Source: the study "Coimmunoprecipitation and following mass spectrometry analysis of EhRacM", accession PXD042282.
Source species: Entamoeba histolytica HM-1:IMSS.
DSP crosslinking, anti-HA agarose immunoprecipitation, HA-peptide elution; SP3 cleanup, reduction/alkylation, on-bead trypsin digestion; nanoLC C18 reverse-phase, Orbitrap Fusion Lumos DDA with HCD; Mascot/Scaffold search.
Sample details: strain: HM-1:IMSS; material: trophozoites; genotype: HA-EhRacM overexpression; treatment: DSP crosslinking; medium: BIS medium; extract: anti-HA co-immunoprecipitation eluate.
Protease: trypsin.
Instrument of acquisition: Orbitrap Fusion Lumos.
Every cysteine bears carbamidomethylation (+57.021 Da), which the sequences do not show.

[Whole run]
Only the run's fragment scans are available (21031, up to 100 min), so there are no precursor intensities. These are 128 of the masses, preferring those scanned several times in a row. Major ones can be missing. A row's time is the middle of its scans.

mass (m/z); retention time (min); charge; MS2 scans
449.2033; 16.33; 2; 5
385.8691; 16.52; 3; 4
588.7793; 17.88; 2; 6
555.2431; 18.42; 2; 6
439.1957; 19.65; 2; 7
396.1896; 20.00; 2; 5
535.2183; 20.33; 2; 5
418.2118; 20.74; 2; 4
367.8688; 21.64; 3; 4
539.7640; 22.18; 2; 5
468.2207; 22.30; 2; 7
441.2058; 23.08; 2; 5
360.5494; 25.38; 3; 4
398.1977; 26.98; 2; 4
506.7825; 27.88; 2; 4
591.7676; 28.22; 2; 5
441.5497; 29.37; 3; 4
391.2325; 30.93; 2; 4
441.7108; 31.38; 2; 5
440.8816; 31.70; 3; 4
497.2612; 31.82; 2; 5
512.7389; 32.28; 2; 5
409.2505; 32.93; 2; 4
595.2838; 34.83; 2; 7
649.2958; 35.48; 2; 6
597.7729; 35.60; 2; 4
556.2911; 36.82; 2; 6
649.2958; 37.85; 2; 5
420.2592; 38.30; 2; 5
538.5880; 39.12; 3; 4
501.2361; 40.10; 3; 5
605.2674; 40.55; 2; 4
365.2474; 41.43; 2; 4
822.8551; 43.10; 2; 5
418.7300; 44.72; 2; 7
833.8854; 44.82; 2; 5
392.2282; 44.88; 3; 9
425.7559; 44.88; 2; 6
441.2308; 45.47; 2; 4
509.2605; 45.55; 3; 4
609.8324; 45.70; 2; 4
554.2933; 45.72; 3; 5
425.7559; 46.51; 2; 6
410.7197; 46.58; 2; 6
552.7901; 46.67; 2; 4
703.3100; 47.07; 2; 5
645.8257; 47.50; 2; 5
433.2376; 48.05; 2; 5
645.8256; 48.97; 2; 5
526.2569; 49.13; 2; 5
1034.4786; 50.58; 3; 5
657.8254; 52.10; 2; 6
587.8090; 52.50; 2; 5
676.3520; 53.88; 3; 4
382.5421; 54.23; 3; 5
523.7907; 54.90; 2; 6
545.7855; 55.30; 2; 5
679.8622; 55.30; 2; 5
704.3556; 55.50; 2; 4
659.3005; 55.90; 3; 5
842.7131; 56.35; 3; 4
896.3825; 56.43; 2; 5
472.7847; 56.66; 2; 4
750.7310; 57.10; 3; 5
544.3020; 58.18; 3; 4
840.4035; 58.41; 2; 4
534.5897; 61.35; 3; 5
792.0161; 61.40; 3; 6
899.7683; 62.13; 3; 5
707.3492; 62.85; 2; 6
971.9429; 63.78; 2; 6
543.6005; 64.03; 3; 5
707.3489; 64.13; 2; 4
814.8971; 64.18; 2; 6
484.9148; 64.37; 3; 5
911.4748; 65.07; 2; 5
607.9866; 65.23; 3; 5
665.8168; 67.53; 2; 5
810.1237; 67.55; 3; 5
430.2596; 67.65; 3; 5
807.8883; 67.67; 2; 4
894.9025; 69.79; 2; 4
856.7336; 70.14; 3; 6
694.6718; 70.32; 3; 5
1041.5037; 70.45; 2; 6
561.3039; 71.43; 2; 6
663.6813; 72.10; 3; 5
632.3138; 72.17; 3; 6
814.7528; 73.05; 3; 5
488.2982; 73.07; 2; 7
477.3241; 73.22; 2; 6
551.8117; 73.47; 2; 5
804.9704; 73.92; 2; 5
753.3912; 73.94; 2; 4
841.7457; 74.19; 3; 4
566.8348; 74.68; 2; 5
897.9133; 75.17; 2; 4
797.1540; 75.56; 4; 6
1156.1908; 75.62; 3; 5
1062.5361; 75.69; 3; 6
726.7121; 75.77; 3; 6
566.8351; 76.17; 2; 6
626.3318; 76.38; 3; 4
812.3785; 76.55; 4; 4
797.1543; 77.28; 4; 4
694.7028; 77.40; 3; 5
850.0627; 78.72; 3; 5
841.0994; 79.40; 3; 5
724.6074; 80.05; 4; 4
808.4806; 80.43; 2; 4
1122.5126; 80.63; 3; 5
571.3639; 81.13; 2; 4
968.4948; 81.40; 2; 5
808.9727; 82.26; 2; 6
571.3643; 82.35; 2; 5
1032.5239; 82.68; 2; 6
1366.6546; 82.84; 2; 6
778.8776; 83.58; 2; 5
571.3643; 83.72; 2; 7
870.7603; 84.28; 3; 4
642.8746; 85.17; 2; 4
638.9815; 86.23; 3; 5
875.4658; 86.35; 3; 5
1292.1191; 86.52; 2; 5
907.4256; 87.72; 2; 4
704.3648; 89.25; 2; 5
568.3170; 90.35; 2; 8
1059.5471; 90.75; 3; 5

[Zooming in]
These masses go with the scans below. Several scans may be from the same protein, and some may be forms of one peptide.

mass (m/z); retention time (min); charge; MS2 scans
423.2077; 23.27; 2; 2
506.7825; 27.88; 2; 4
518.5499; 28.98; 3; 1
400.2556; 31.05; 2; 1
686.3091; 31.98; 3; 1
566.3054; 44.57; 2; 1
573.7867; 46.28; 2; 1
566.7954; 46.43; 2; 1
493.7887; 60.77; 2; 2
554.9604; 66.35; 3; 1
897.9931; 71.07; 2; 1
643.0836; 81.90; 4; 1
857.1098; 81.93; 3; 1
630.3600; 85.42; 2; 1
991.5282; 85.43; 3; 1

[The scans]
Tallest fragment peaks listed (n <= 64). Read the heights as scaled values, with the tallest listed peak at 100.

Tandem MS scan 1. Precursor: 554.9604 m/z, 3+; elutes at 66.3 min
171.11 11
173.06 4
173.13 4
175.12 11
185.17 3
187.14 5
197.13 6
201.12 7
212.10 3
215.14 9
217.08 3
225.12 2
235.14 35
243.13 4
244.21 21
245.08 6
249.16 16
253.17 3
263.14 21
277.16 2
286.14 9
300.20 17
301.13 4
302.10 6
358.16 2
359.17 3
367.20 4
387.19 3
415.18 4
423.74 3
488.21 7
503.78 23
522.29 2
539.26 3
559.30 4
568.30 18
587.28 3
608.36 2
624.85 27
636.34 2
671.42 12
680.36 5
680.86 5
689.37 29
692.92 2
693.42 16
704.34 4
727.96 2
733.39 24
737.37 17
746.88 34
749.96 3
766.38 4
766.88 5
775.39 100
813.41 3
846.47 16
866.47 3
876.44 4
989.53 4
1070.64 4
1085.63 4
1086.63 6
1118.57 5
Ions assigned: [(175.12, "y1 +R"), (737.37, "y6"), (503.78, "y8++ +IR"), (568.30, "y9++ +E"), (624.85, "y10++ +I"), (689.37, "y11++ +E"), (746.88, "y12++ +D"), (775.39, "y13++ +G"), (171.11, "b2 +LG"), (286.14, "b3 +D"), (415.18, "b4 +E"), (876.44, "y7-NH3"), (989.53, "y8-NH3"), (1118.57, "y9-NH3"), (559.30, "y9-H2O++"), (680.36, "y11-H2O++"), (766.38, "y13-H2O++"), (766.88, "y13-NH3++"), (387.19, "a4"), (173.06, "GD internal"), (215.14, "EI-CO internal"), (217.08, "DE-CO internal"), (225.12, "EI-H2O internal"), (243.13, "EI internal"), (245.08, "DE internal"), (302.10, "GDE internal"), (358.16, "DEI internal"), (680.86, "y11-H2O++ iso1")]
Putative IDs:
#1 LGDEIEIRPGFNFR - 0.99

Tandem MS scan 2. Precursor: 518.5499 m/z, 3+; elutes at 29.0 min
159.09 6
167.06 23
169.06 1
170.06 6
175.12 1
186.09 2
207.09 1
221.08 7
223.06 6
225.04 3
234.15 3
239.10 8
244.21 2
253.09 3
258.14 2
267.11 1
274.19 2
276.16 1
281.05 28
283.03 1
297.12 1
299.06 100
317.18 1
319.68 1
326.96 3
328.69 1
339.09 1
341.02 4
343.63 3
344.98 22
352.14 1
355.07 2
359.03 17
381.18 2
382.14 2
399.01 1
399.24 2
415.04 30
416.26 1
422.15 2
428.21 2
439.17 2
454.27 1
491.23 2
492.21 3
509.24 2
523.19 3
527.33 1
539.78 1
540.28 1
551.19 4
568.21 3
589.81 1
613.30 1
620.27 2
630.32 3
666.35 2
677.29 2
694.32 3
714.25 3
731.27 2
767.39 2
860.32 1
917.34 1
Ions assigned: [(234.15, "y2 +SK"), (381.18, "y3 +M[+15.9949]"), (509.24, "y4 +Q"), (694.32, "y6 +GQ"), (439.17, "b3 +WDH"), (568.21, "b4 +E"), (731.27, "b5 +Y"), (860.32, "b6 +E"), (917.34, "b7 +G"), (317.18, "y3-CH4SO"), (491.23, "y4-H2O"), (492.21, "y4-NH3"), (620.27, "y5-NH3"), (630.32, "y6-CH4SO"), (677.29, "y6-NH3"), (159.09, "imm W")]
Putative IDs:
#1 WDHEYEGQQM[+15.9949]SK - 0.90

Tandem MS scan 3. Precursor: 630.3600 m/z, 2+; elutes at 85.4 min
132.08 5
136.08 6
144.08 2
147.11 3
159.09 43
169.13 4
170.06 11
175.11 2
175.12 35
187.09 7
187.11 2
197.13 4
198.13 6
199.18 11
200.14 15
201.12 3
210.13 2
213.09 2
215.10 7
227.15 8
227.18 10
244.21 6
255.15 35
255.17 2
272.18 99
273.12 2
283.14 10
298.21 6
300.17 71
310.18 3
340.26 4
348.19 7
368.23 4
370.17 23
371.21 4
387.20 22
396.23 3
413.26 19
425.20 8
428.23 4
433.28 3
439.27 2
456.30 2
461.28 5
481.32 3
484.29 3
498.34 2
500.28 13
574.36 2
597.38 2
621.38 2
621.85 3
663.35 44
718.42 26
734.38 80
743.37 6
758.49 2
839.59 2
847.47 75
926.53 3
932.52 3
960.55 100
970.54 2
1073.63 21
Ions assigned: [(175.12, "y1 +R"), (387.20, "y3 +PD"), (500.28, "y4 +I"), (663.35, "y5 +Y"), (734.38, "y6 +A"), (847.47, "y7 +L"), (960.55, "y8 +L"), (1073.63, "y9 +L"), (300.17, "b2 +WL"), (413.26, "b3 +L"), (597.38, "b5 +LA"), (273.12, "y2-NH3"), (370.17, "y3-NH3"), (272.18, "a2"), (621.85, "precursor-NH3++"), (199.18, "LL-CO internal"), (213.09, "PD internal"), (227.18, "LL internal"), (298.21, "LLA internal"), (340.26, "LLL internal"), (348.19, "LAY internal"), (461.28, "LLAY internal"), (136.08, "imm Y"), (159.09, "imm W")]
Putative IDs:
#1 WLLLAYIPDR - 0.99

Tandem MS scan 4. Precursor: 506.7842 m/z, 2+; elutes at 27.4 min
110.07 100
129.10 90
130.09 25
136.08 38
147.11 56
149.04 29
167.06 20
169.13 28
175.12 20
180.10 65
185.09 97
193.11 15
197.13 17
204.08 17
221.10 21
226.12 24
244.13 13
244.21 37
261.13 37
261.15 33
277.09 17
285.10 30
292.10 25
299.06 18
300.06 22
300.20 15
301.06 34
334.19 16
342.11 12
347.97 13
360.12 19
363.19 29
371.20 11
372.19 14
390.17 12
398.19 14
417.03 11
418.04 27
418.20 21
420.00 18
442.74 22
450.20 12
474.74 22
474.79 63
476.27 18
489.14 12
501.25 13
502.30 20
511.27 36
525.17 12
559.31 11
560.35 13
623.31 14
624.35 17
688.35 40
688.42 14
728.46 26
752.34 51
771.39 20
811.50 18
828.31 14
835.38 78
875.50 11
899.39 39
Ions assigned: [(147.11, "y1 +K"), (261.15, "y2 +N"), (502.30, "y4 +LQ"), (728.46, "y6 +II"), (875.50, "y7 +M[+15.9949]"), (285.10, "b2 +HM[+15.9949]"), (398.19, "b3 +I"), (511.27, "b4 +I"), (624.35, "b5 +L"), (129.10, "y1-H2O"), (130.09, "y1-NH3"), (244.13, "y2-NH3"), (371.20, "y3-H2O"), (372.19, "y3-NH3"), (811.50, "y7-CH4SO"), (221.10, "b2-CH4SO"), (334.19, "b3-CH4SO"), (560.35, "b5-CH4SO"), (688.42, "b6-CH4SO"), (474.79, "precursor-CH4SO++"), (110.07, "imm H")]
Putative IDs:
#1 HM[+15.9949]IILQNK - 0.99
Probable co-eluting peptide: IM[+15.9949]EM[+15.9949]ISEK, charge 2, m/z 506.74; its peaks: b2 261.13, y3 363.19, b3 390.17, y4 476.27, y5 623.31, y6 752.34, y7 899.39

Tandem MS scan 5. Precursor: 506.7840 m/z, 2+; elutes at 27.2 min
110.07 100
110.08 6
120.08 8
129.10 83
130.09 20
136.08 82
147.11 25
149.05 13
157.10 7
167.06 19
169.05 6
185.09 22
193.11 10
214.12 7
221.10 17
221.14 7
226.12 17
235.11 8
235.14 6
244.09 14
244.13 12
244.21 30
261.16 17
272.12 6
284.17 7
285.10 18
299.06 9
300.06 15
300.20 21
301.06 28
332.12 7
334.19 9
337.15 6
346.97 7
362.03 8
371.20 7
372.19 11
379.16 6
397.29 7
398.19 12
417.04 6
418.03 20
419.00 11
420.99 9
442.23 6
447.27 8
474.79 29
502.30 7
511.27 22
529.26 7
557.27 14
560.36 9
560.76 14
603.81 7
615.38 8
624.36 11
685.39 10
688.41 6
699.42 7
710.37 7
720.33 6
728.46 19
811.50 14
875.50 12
Same precursor as scan 4 and at about the same time. The peaks in common include scan 4's b3, b4, b5, y1, y2, y4, y6 and y7.
Ions assigned: [(147.11, "y1 +K"), (261.16, "y2 +N"), (502.30, "y4 +LQ"), (615.38, "y5 +I"), (728.46, "y6 +I"), (875.50, "y7 +M[+15.9949]"), (285.10, "b2 +HM[+15.9949]"), (398.19, "b3 +I"), (511.27, "b4 +I"), (624.36, "b5 +L"), (129.10, "y1-H2O"), (130.09, "y1-NH3"), (244.13, "y2-NH3"), (371.20, "y3-H2O"), (372.19, "y3-NH3"), (811.50, "y7-CH4SO"), (221.10, "b2-CH4SO"), (334.19, "b3-CH4SO"), (447.27, "b4-CH4SO"), (560.36, "b5-CH4SO"), (688.41, "b6-CH4SO"), (474.79, "precursor-CH4SO++"), (110.07, "imm H")]
Putative IDs:
#1 HM[+15.9949]IILQNK - 0.99

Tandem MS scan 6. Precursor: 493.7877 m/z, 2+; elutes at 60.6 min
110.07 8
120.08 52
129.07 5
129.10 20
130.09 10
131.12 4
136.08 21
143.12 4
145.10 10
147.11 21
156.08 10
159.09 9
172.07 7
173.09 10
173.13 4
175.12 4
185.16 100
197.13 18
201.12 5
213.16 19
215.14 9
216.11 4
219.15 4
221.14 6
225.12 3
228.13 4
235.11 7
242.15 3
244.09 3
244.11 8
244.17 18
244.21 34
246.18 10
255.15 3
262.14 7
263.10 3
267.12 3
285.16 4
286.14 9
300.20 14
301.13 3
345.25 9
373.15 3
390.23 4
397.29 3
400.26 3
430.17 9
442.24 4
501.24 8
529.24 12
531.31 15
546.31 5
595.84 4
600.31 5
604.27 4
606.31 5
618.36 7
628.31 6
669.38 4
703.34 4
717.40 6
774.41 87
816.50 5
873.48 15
Ions assigned: [(147.11, "y1 +K"), (246.18, "y2 +V"), (345.25, "y3 +V"), (531.31, "y5 +GE"), (717.40, "y6 +W"), (774.41, "y7 +G"), (873.48, "y8 +V"), (213.16, "b2 +LV"), (129.10, "y1-H2O"), (130.09, "y1-NH3"), (185.16, "a2"), (216.11, "GW-CO internal"), (244.11, "GW internal"), (286.14, "GEV internal"), (301.13, "GWG internal"), (373.15, "WGE internal"), (430.17, "GWGE internal"), (159.09, "imm W")]
Putative IDs:
#1 LVGWGEVVK - 0.99

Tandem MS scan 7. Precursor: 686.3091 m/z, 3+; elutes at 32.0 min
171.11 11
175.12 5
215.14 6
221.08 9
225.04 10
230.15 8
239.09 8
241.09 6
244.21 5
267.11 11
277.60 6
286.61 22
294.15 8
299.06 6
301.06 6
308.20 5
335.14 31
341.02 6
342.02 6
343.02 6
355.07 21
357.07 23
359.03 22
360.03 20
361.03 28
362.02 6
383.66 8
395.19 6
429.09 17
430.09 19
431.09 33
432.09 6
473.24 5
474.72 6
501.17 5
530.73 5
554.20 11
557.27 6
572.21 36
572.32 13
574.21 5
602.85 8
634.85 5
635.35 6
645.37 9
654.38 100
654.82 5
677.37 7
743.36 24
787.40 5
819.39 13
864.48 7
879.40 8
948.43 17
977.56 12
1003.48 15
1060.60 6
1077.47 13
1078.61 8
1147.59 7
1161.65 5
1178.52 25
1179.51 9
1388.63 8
Ions assigned: [(819.39, "y6"), (948.43, "y7 +E"), (474.72, "y7++"), (1077.47, "y8 +E"), (1178.52, "y9 +T"), (1388.63, "y11 +PL"), (743.36, "y12++ +P"), (267.11, "b2 +HE"), (501.17, "b4 +M[+15.9949]S"), (572.21, "b5 +A"), (286.61, "b5++"), (335.14, "b6++ +P"), (383.66, "b7++ +P"), (879.40, "b8 +L"), (554.20, "b5-H2O"), (277.60, "b5-H2O++"), (308.20, "PPL internal")]
Putative IDs:
#1 HEM[+15.9949]SAPPLTEEEEEREK - 0.99

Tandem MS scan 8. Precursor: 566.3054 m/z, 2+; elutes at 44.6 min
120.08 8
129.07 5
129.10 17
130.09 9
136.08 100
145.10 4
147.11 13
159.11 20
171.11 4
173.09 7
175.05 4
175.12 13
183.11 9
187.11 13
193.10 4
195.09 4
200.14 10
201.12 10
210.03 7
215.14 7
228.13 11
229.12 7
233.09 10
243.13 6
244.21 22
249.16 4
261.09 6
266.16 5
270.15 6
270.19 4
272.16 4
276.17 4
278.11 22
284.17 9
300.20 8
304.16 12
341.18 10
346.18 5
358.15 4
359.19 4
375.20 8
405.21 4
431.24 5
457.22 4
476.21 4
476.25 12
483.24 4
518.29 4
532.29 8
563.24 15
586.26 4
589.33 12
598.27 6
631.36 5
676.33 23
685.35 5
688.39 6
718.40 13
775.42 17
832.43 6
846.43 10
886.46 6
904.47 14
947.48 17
Ions assigned: [(147.11, "y1 +K"), (375.20, "y4 +GNG"), (476.25, "y5 +T"), (589.33, "y6 +L"), (688.39, "y7 +V"), (775.42, "y8 +S"), (904.47, "y9 +E"), (129.07, "b2 +GA"), (228.13, "b3 +V"), (129.10, "y1-H2O"), (130.09, "y1-NH3"), (187.11, "y2-NH3"), (886.46, "y9-H2O"), (200.14, "a3"), (272.16, "LTG internal")]
Putative IDs:
#1 GAVESVLTGNGK - 0.99
Probable co-eluting peptide: SVTAVLSGDER, charge 2, m/z 567.29; its peaks: y1 175.12, y2 304.16, b4 359.19, y4 476.21, y5 563.24, y6 676.33, y8 846.43, y9 947.48

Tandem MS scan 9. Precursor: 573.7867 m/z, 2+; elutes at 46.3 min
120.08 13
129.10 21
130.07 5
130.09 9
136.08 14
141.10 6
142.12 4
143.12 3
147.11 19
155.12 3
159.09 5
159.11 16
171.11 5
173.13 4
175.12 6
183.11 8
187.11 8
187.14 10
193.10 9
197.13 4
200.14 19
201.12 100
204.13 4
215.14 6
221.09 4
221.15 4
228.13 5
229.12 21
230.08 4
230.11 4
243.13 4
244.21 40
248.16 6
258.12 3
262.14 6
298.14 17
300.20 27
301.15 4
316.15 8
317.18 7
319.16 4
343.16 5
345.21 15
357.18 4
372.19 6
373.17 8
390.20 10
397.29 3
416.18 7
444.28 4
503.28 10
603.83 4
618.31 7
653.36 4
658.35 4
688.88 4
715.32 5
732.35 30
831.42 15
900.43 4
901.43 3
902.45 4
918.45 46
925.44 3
Ions assigned: [(147.11, "y1 +K"), (262.14, "y2 +D"), (390.20, "y3 +Q"), (503.28, "y4 +I"), (618.31, "y5 +D"), (732.35, "y6 +N"), (831.42, "y7 +V"), (918.45, "y8 +S"), (229.12, "b2 +DL"), (316.15, "b3 +S"), (129.10, "y1-H2O"), (130.09, "y1-NH3"), (372.19, "y3-H2O"), (373.17, "y3-NH3"), (715.32, "y6-NH3"), (901.43, "y8-NH3"), (298.14, "b3-H2O"), (201.12, "a2"), (159.11, "SV-CO internal"), (187.11, "SV internal"), (230.08, "ND internal"), (301.15, "SVN internal"), (343.16, "NDI internal"), (357.18, "DIQ internal"), (416.18, "SVND internal")]
Putative IDs:
#1 DLSVNDIQDK - 0.99

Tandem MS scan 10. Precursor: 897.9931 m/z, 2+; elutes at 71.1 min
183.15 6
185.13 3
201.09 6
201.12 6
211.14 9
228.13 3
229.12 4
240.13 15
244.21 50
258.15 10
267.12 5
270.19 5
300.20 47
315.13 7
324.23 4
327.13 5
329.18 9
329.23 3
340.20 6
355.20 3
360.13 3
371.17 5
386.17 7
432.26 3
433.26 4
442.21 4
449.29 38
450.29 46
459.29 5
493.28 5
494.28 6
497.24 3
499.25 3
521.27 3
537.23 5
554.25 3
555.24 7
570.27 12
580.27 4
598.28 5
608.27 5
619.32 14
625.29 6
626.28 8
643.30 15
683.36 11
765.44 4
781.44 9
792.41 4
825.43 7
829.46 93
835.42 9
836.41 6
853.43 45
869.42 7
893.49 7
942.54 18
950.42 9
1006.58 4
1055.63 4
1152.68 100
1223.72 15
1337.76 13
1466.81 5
Ions assigned: [(459.29, "y4"), (619.32, "y5 +C"), (829.46, "y7 +PI"), (942.54, "y8 +I"), (1055.63, "y9 +I"), (1152.68, "y10 +P"), (1223.72, "y11 +A"), (1337.76, "y12 +N"), (1466.81, "y13 +E"), (258.15, "b3 +GSI"), (329.18, "b4 +A"), (643.30, "b7 +ENA"), (240.13, "b3-H2O"), (554.25, "b6-H2O"), (555.24, "b6-NH3"), (625.29, "b7-H2O"), (626.28, "b7-NH3"), (836.41, "b9-NH3"), (183.15, "PI-CO internal"), (185.13, "IA internal"), (201.09, "AE internal"), (201.12, "SI internal"), (211.14, "PI internal"), (315.13, "AEN internal"), (324.23, "PII internal"), (360.13, "CAQ internal"), (371.17, "PIC internal"), (386.17, "AENA internal"), (442.21, "PICA internal"), (570.27, "PICAQ internal"), (683.36, "PICAQL internal")]
Putative IDs:
#1 GSIAENAPIIPICAQLK - 0.99

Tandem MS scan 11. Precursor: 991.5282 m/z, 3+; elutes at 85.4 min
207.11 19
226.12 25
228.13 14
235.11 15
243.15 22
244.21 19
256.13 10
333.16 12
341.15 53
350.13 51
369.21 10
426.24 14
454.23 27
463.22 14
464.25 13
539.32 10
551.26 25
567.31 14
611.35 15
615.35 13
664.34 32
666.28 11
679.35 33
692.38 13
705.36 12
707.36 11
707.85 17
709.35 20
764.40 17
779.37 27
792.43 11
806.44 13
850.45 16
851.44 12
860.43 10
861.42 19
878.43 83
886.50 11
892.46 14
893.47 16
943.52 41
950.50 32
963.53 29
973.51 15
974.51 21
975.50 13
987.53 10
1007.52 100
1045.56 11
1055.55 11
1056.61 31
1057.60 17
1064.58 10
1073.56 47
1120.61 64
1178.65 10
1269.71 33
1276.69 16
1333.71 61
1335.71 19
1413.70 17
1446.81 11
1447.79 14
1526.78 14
Ions assigned: [(464.25, "y4"), (679.35, "y6 +SQ"), (792.43, "y7 +L"), (893.47, "y8 +T"), (950.50, "y9 +G"), (1007.52, "y10 +G"), (1120.61, "y11 +I"), (1276.69, "y13 +GV"), (1333.71, "y14 +G"), (1446.81, "y15 +I"), (235.11, "b2 +SF"), (350.13, "b3 +D"), (463.22, "b4 +I"), (705.36, "b6 +NK"), (1073.56, "b10"), (1413.70, "b13 +PQD"), (707.36, "b13++"), (1526.78, "b14 +L"), (615.35, "y6-CH4SO"), (886.50, "y9-CH4SO"), (943.52, "y10-CH4SO"), (1056.61, "y11-CH4SO"), (1055.55, "b10-H2O"), (207.11, "a2"), (226.12, "PQ internal"), (228.13, "IN internal"), (243.15, "NK internal"), (256.13, "PGT internal"), (341.15, "PQD internal"), (369.21, "PGTL internal"), (454.23, "LPQD internal"), (567.31, "PQDLI internal"), (707.85, "b13++ iso1")]
Putative IDs:
#1 SFDINKPGTLPQDLIGGVIGGTLSQGM[+15.9949]LK - 0.99

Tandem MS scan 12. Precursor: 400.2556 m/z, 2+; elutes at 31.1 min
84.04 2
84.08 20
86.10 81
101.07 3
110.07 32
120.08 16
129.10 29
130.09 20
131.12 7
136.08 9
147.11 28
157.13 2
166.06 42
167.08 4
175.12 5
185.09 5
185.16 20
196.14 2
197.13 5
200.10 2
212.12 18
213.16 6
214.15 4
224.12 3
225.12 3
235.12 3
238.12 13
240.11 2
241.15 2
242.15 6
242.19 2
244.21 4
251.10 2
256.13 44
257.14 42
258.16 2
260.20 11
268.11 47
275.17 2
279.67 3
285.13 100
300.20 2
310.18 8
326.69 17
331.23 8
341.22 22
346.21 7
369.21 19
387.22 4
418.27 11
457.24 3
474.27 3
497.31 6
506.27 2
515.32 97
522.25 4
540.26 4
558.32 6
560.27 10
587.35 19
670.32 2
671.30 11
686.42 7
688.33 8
Ions assigned: [(147.11, "y1 +K"), (275.17, "y2 +Q"), (346.21, "y3 +A"), (474.27, "y4 +Q"), (587.35, "y5 +L"), (686.42, "y6 +V"), (213.16, "b2 +IV"), (129.10, "y1-H2O"), (130.09, "y1-NH3"), (457.24, "y4-NH3"), (185.16, "a2"), (341.22, "VLQ internal"), (84.04, "imm Q-NH3"), (84.08, "imm K-NH3"), (86.10, "imm L/I"), (101.07, "imm Q")]
Putative IDs:
#1 IVLQAQK - 0.99

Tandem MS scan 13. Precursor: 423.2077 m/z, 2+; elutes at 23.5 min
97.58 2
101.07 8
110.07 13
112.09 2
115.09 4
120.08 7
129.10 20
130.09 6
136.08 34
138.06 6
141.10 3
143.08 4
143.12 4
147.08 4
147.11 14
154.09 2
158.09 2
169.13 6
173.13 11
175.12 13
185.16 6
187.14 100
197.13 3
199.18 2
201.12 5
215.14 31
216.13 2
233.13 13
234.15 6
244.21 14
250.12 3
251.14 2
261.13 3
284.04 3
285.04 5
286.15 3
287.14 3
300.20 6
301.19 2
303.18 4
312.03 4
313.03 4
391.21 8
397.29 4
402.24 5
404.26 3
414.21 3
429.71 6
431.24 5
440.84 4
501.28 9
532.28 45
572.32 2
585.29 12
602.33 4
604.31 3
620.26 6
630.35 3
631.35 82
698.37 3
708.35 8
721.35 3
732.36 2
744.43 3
Ions assigned: [(147.11, "y1 +K"), (234.15, "y2 +S"), (585.29, "y5 +YST"), (698.37, "y6 +L"), (261.13, "b2 +M[+15.9949]L"), (129.10, "y1-H2O"), (130.09, "y1-NH3"), (216.13, "y2-H2O"), (197.13, "b2-CH4SO"), (233.13, "a2"), (391.21, "precursor-CH4SO++"), (136.08, "imm Y")]
Putative IDs:
#1 M[+15.9949]LYSTSK - 0.55

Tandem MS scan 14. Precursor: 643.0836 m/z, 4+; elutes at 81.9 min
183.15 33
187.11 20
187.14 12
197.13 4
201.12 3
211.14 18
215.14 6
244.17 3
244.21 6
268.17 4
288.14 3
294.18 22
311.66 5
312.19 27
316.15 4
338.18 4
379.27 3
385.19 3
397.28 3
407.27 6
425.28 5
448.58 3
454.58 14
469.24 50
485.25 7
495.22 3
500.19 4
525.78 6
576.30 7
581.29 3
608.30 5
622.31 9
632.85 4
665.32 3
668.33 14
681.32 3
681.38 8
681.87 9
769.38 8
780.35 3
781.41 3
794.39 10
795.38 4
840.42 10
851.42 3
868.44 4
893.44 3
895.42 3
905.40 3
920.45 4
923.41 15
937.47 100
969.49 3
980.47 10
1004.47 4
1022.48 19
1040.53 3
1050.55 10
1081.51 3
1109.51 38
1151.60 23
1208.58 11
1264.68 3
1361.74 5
Ions assigned: [(338.18, "y2 +YR"), (485.25, "y3 +F"), (622.31, "y4 +H"), (311.66, "y4++"), (769.38, "y5 +F"), (385.19, "y5++"), (840.42, "y6 +A"), (937.47, "y7 +P"), (469.24, "y7++"), (1050.55, "y8 +L"), (525.78, "y8++"), (1151.60, "y9 +T"), (576.30, "y9++"), (1264.68, "y10 +L"), (632.85, "y10++"), (1361.74, "y11 +P"), (454.58, "y11+++"), (187.11, "b2 +SV"), (316.15, "b3 +E"), (681.32, "b6 +IDH"), (851.42, "b8 +LG"), (980.47, "b9 +E"), (1109.51, "b10 +E"), (1208.58, "b11 +V"), (920.45, "y7-NH3"), (1081.51, "a10"), (183.15, "PL-CO internal"), (187.14, "LT-CO internal"), (197.13, "VP internal"), (211.14, "PL internal"), (215.14, "LT internal"), (294.18, "PLT-H2O internal"), (312.19, "PLT internal"), (425.28, "PLTL internal"), (495.22, "EIDH internal")]
Putative IDs:
#1 SVEIDHLGEEVPLTLPAFHFYR - 0.99

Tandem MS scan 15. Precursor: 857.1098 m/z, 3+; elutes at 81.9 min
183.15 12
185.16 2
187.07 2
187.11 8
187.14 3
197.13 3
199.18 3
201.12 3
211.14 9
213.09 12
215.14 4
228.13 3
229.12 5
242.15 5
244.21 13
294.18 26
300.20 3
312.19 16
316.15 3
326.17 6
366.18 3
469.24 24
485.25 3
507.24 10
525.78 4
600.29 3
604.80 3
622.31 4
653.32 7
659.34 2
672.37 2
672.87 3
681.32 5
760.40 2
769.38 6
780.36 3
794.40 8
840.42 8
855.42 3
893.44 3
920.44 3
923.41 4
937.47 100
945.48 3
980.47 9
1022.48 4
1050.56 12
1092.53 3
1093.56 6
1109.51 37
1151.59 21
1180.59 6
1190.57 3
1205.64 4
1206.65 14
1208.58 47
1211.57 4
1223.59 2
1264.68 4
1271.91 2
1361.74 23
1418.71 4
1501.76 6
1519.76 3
Same neutral mass as scan 14, at another charge and at about the same time. The peaks in common include that scan's y6, y7, y7++, y8, y8++, y9, y10 and y11.
Ions assigned: [(485.25, "y3 +FYR"), (622.31, "y4 +H"), (769.38, "y5 +F"), (840.42, "y6 +A"), (937.47, "y7 +P"), (469.24, "y7++"), (1050.56, "y8 +L"), (525.78, "y8++"), (1151.59, "y9 +T"), (1264.68, "y10 +L"), (1361.74, "y11 +P"), (187.11, "b2 +SV"), (316.15, "b3 +E"), (681.32, "b6 +IDH"), (794.40, "b7 +L"), (980.47, "b9 +GE"), (1109.51, "b10 +E"), (1208.58, "b11 +V"), (604.80, "b11++"), (653.32, "b12++ +P"), (1418.71, "b13 +L"), (1519.76, "b14 +T"), (920.44, "y7-NH3"), (672.37, "y11-H2O++"), (672.87, "y11-NH3++"), (1190.57, "b11-H2O"), (1501.76, "b14-H2O"), (1180.59, "a11"), (183.15, "PL-CO internal"), (187.07, "GE internal"), (187.14, "LT-CO internal"), (197.13, "VP internal"), (201.12, "VE-CO internal"), (211.14, "PL internal"), (215.14, "LT internal"), (229.12, "VE internal"), (294.18, "PLT-H2O internal"), (312.19, "PLT internal"), (326.17, "EVP internal"), (366.18, "IDH internal"), (600.29, "PAFHF internal")]
Putative IDs:
#1 SVEIDHLGEEVPLTLPAFHFYR - 0.99

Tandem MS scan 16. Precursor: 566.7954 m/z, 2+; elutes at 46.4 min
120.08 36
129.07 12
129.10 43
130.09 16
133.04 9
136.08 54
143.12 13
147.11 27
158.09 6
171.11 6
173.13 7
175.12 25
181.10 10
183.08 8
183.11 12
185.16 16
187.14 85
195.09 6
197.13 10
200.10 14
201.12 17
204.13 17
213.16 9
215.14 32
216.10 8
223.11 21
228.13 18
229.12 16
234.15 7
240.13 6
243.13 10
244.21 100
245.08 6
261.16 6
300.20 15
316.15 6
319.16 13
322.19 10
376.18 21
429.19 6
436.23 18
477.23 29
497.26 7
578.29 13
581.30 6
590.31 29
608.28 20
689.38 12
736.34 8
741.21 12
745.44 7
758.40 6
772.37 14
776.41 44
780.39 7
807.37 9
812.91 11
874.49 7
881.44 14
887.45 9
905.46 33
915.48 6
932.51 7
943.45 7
Against scan 8, the neutral mass is about 0.98 Da heavier. Shared peaks include scan 8's b2, b3 and y1. Shifted by that mass: scan 8's y4 to 376.18, y5 to 477.23, y6 to 590.31, y7 to 689.38, y8 to 776.41.
Ions assigned: [(147.11, "y1 +K"), (204.13, "y2 +G"), (319.16, "y3 +N[+0.9840]"), (376.18, "y4 +G"), (477.23, "y5 +T"), (590.31, "y6 +L"), (689.38, "y7 +V"), (776.41, "y8 +S"), (905.46, "y9 +E"), (129.07, "b2 +GA"), (228.13, "b3 +V"), (129.10, "y1-H2O"), (130.09, "y1-NH3"), (758.40, "y8-H2O"), (887.45, "y9-H2O"), (316.15, "VES internal")]
Putative IDs:
#1 GAVESVLTGN[+0.9840]GK - 0.99

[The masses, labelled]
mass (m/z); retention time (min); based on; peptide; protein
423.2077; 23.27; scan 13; M[+15.9949]LYSTSK (uncertain); Twinfilin (C4LVP4), if the peptide is right
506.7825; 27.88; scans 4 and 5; HM[+15.9949]IILQNK; protein-synthesizing GTPase (C4MAU7)
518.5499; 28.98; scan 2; WDHEYEGQQM[+15.9949]SK; Twinfilin (C4LVP4)
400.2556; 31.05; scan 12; IVLQAQK; Twinfilin (C4LVP4)
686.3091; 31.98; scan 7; HEM[+15.9949]SAPPLTEEEEEREK; Twinfilin (C4LVP4)
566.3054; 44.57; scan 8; GAVESVLTGNGK; Twinfilin (C4LVP4)
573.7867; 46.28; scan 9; DLSVNDIQDK; Twinfilin (C4LVP4)
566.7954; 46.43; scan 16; GAVESVLTGN[+0.9840]GK; Twinfilin (C4LVP4)
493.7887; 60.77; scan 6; LVGWGEVVK; protein-synthesizing GTPase (C4MAU7)
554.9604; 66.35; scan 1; LGDEIEIRPGFNFR; protein-synthesizing GTPase (C4MAU7)
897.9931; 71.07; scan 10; GSIAENAPIIPICAQLK; protein-synthesizing GTPase (C4MAU7)
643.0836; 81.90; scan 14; SVEIDHLGEEVPLTLPAFHFYR; Twinfilin (C4LVP4)
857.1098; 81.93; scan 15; SVEIDHLGEEVPLTLPAFHFYR; Twinfilin (C4LVP4)
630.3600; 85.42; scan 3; WLLLAYIPDR; Twinfilin (C4LVP4)
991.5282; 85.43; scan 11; SFDINKPGTLPQDLIGGVIGGTLSQGM[+15.9949]LK; protein-synthesizing GTPase (C4MAU7)

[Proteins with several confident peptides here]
- Scans 1, 4, 5, 6, 10 and 11: 5 peptides of protein-synthesizing GTPase (EHI_132880, C4MAU7). These scans cover residues 187-194, 217-233, 265-307 and 455-463 of its 470 residues.
- Scans 2, 3, 7, 8, 9, 12, 14, 15 and 16: 7 peptides of Twinfilin (EHI_186770, C4LVP4). These scans cover residues 85-94, 142-158, 217-257, 287-298 and 311-320 of its 343 residues. Scan 13 may belong here too.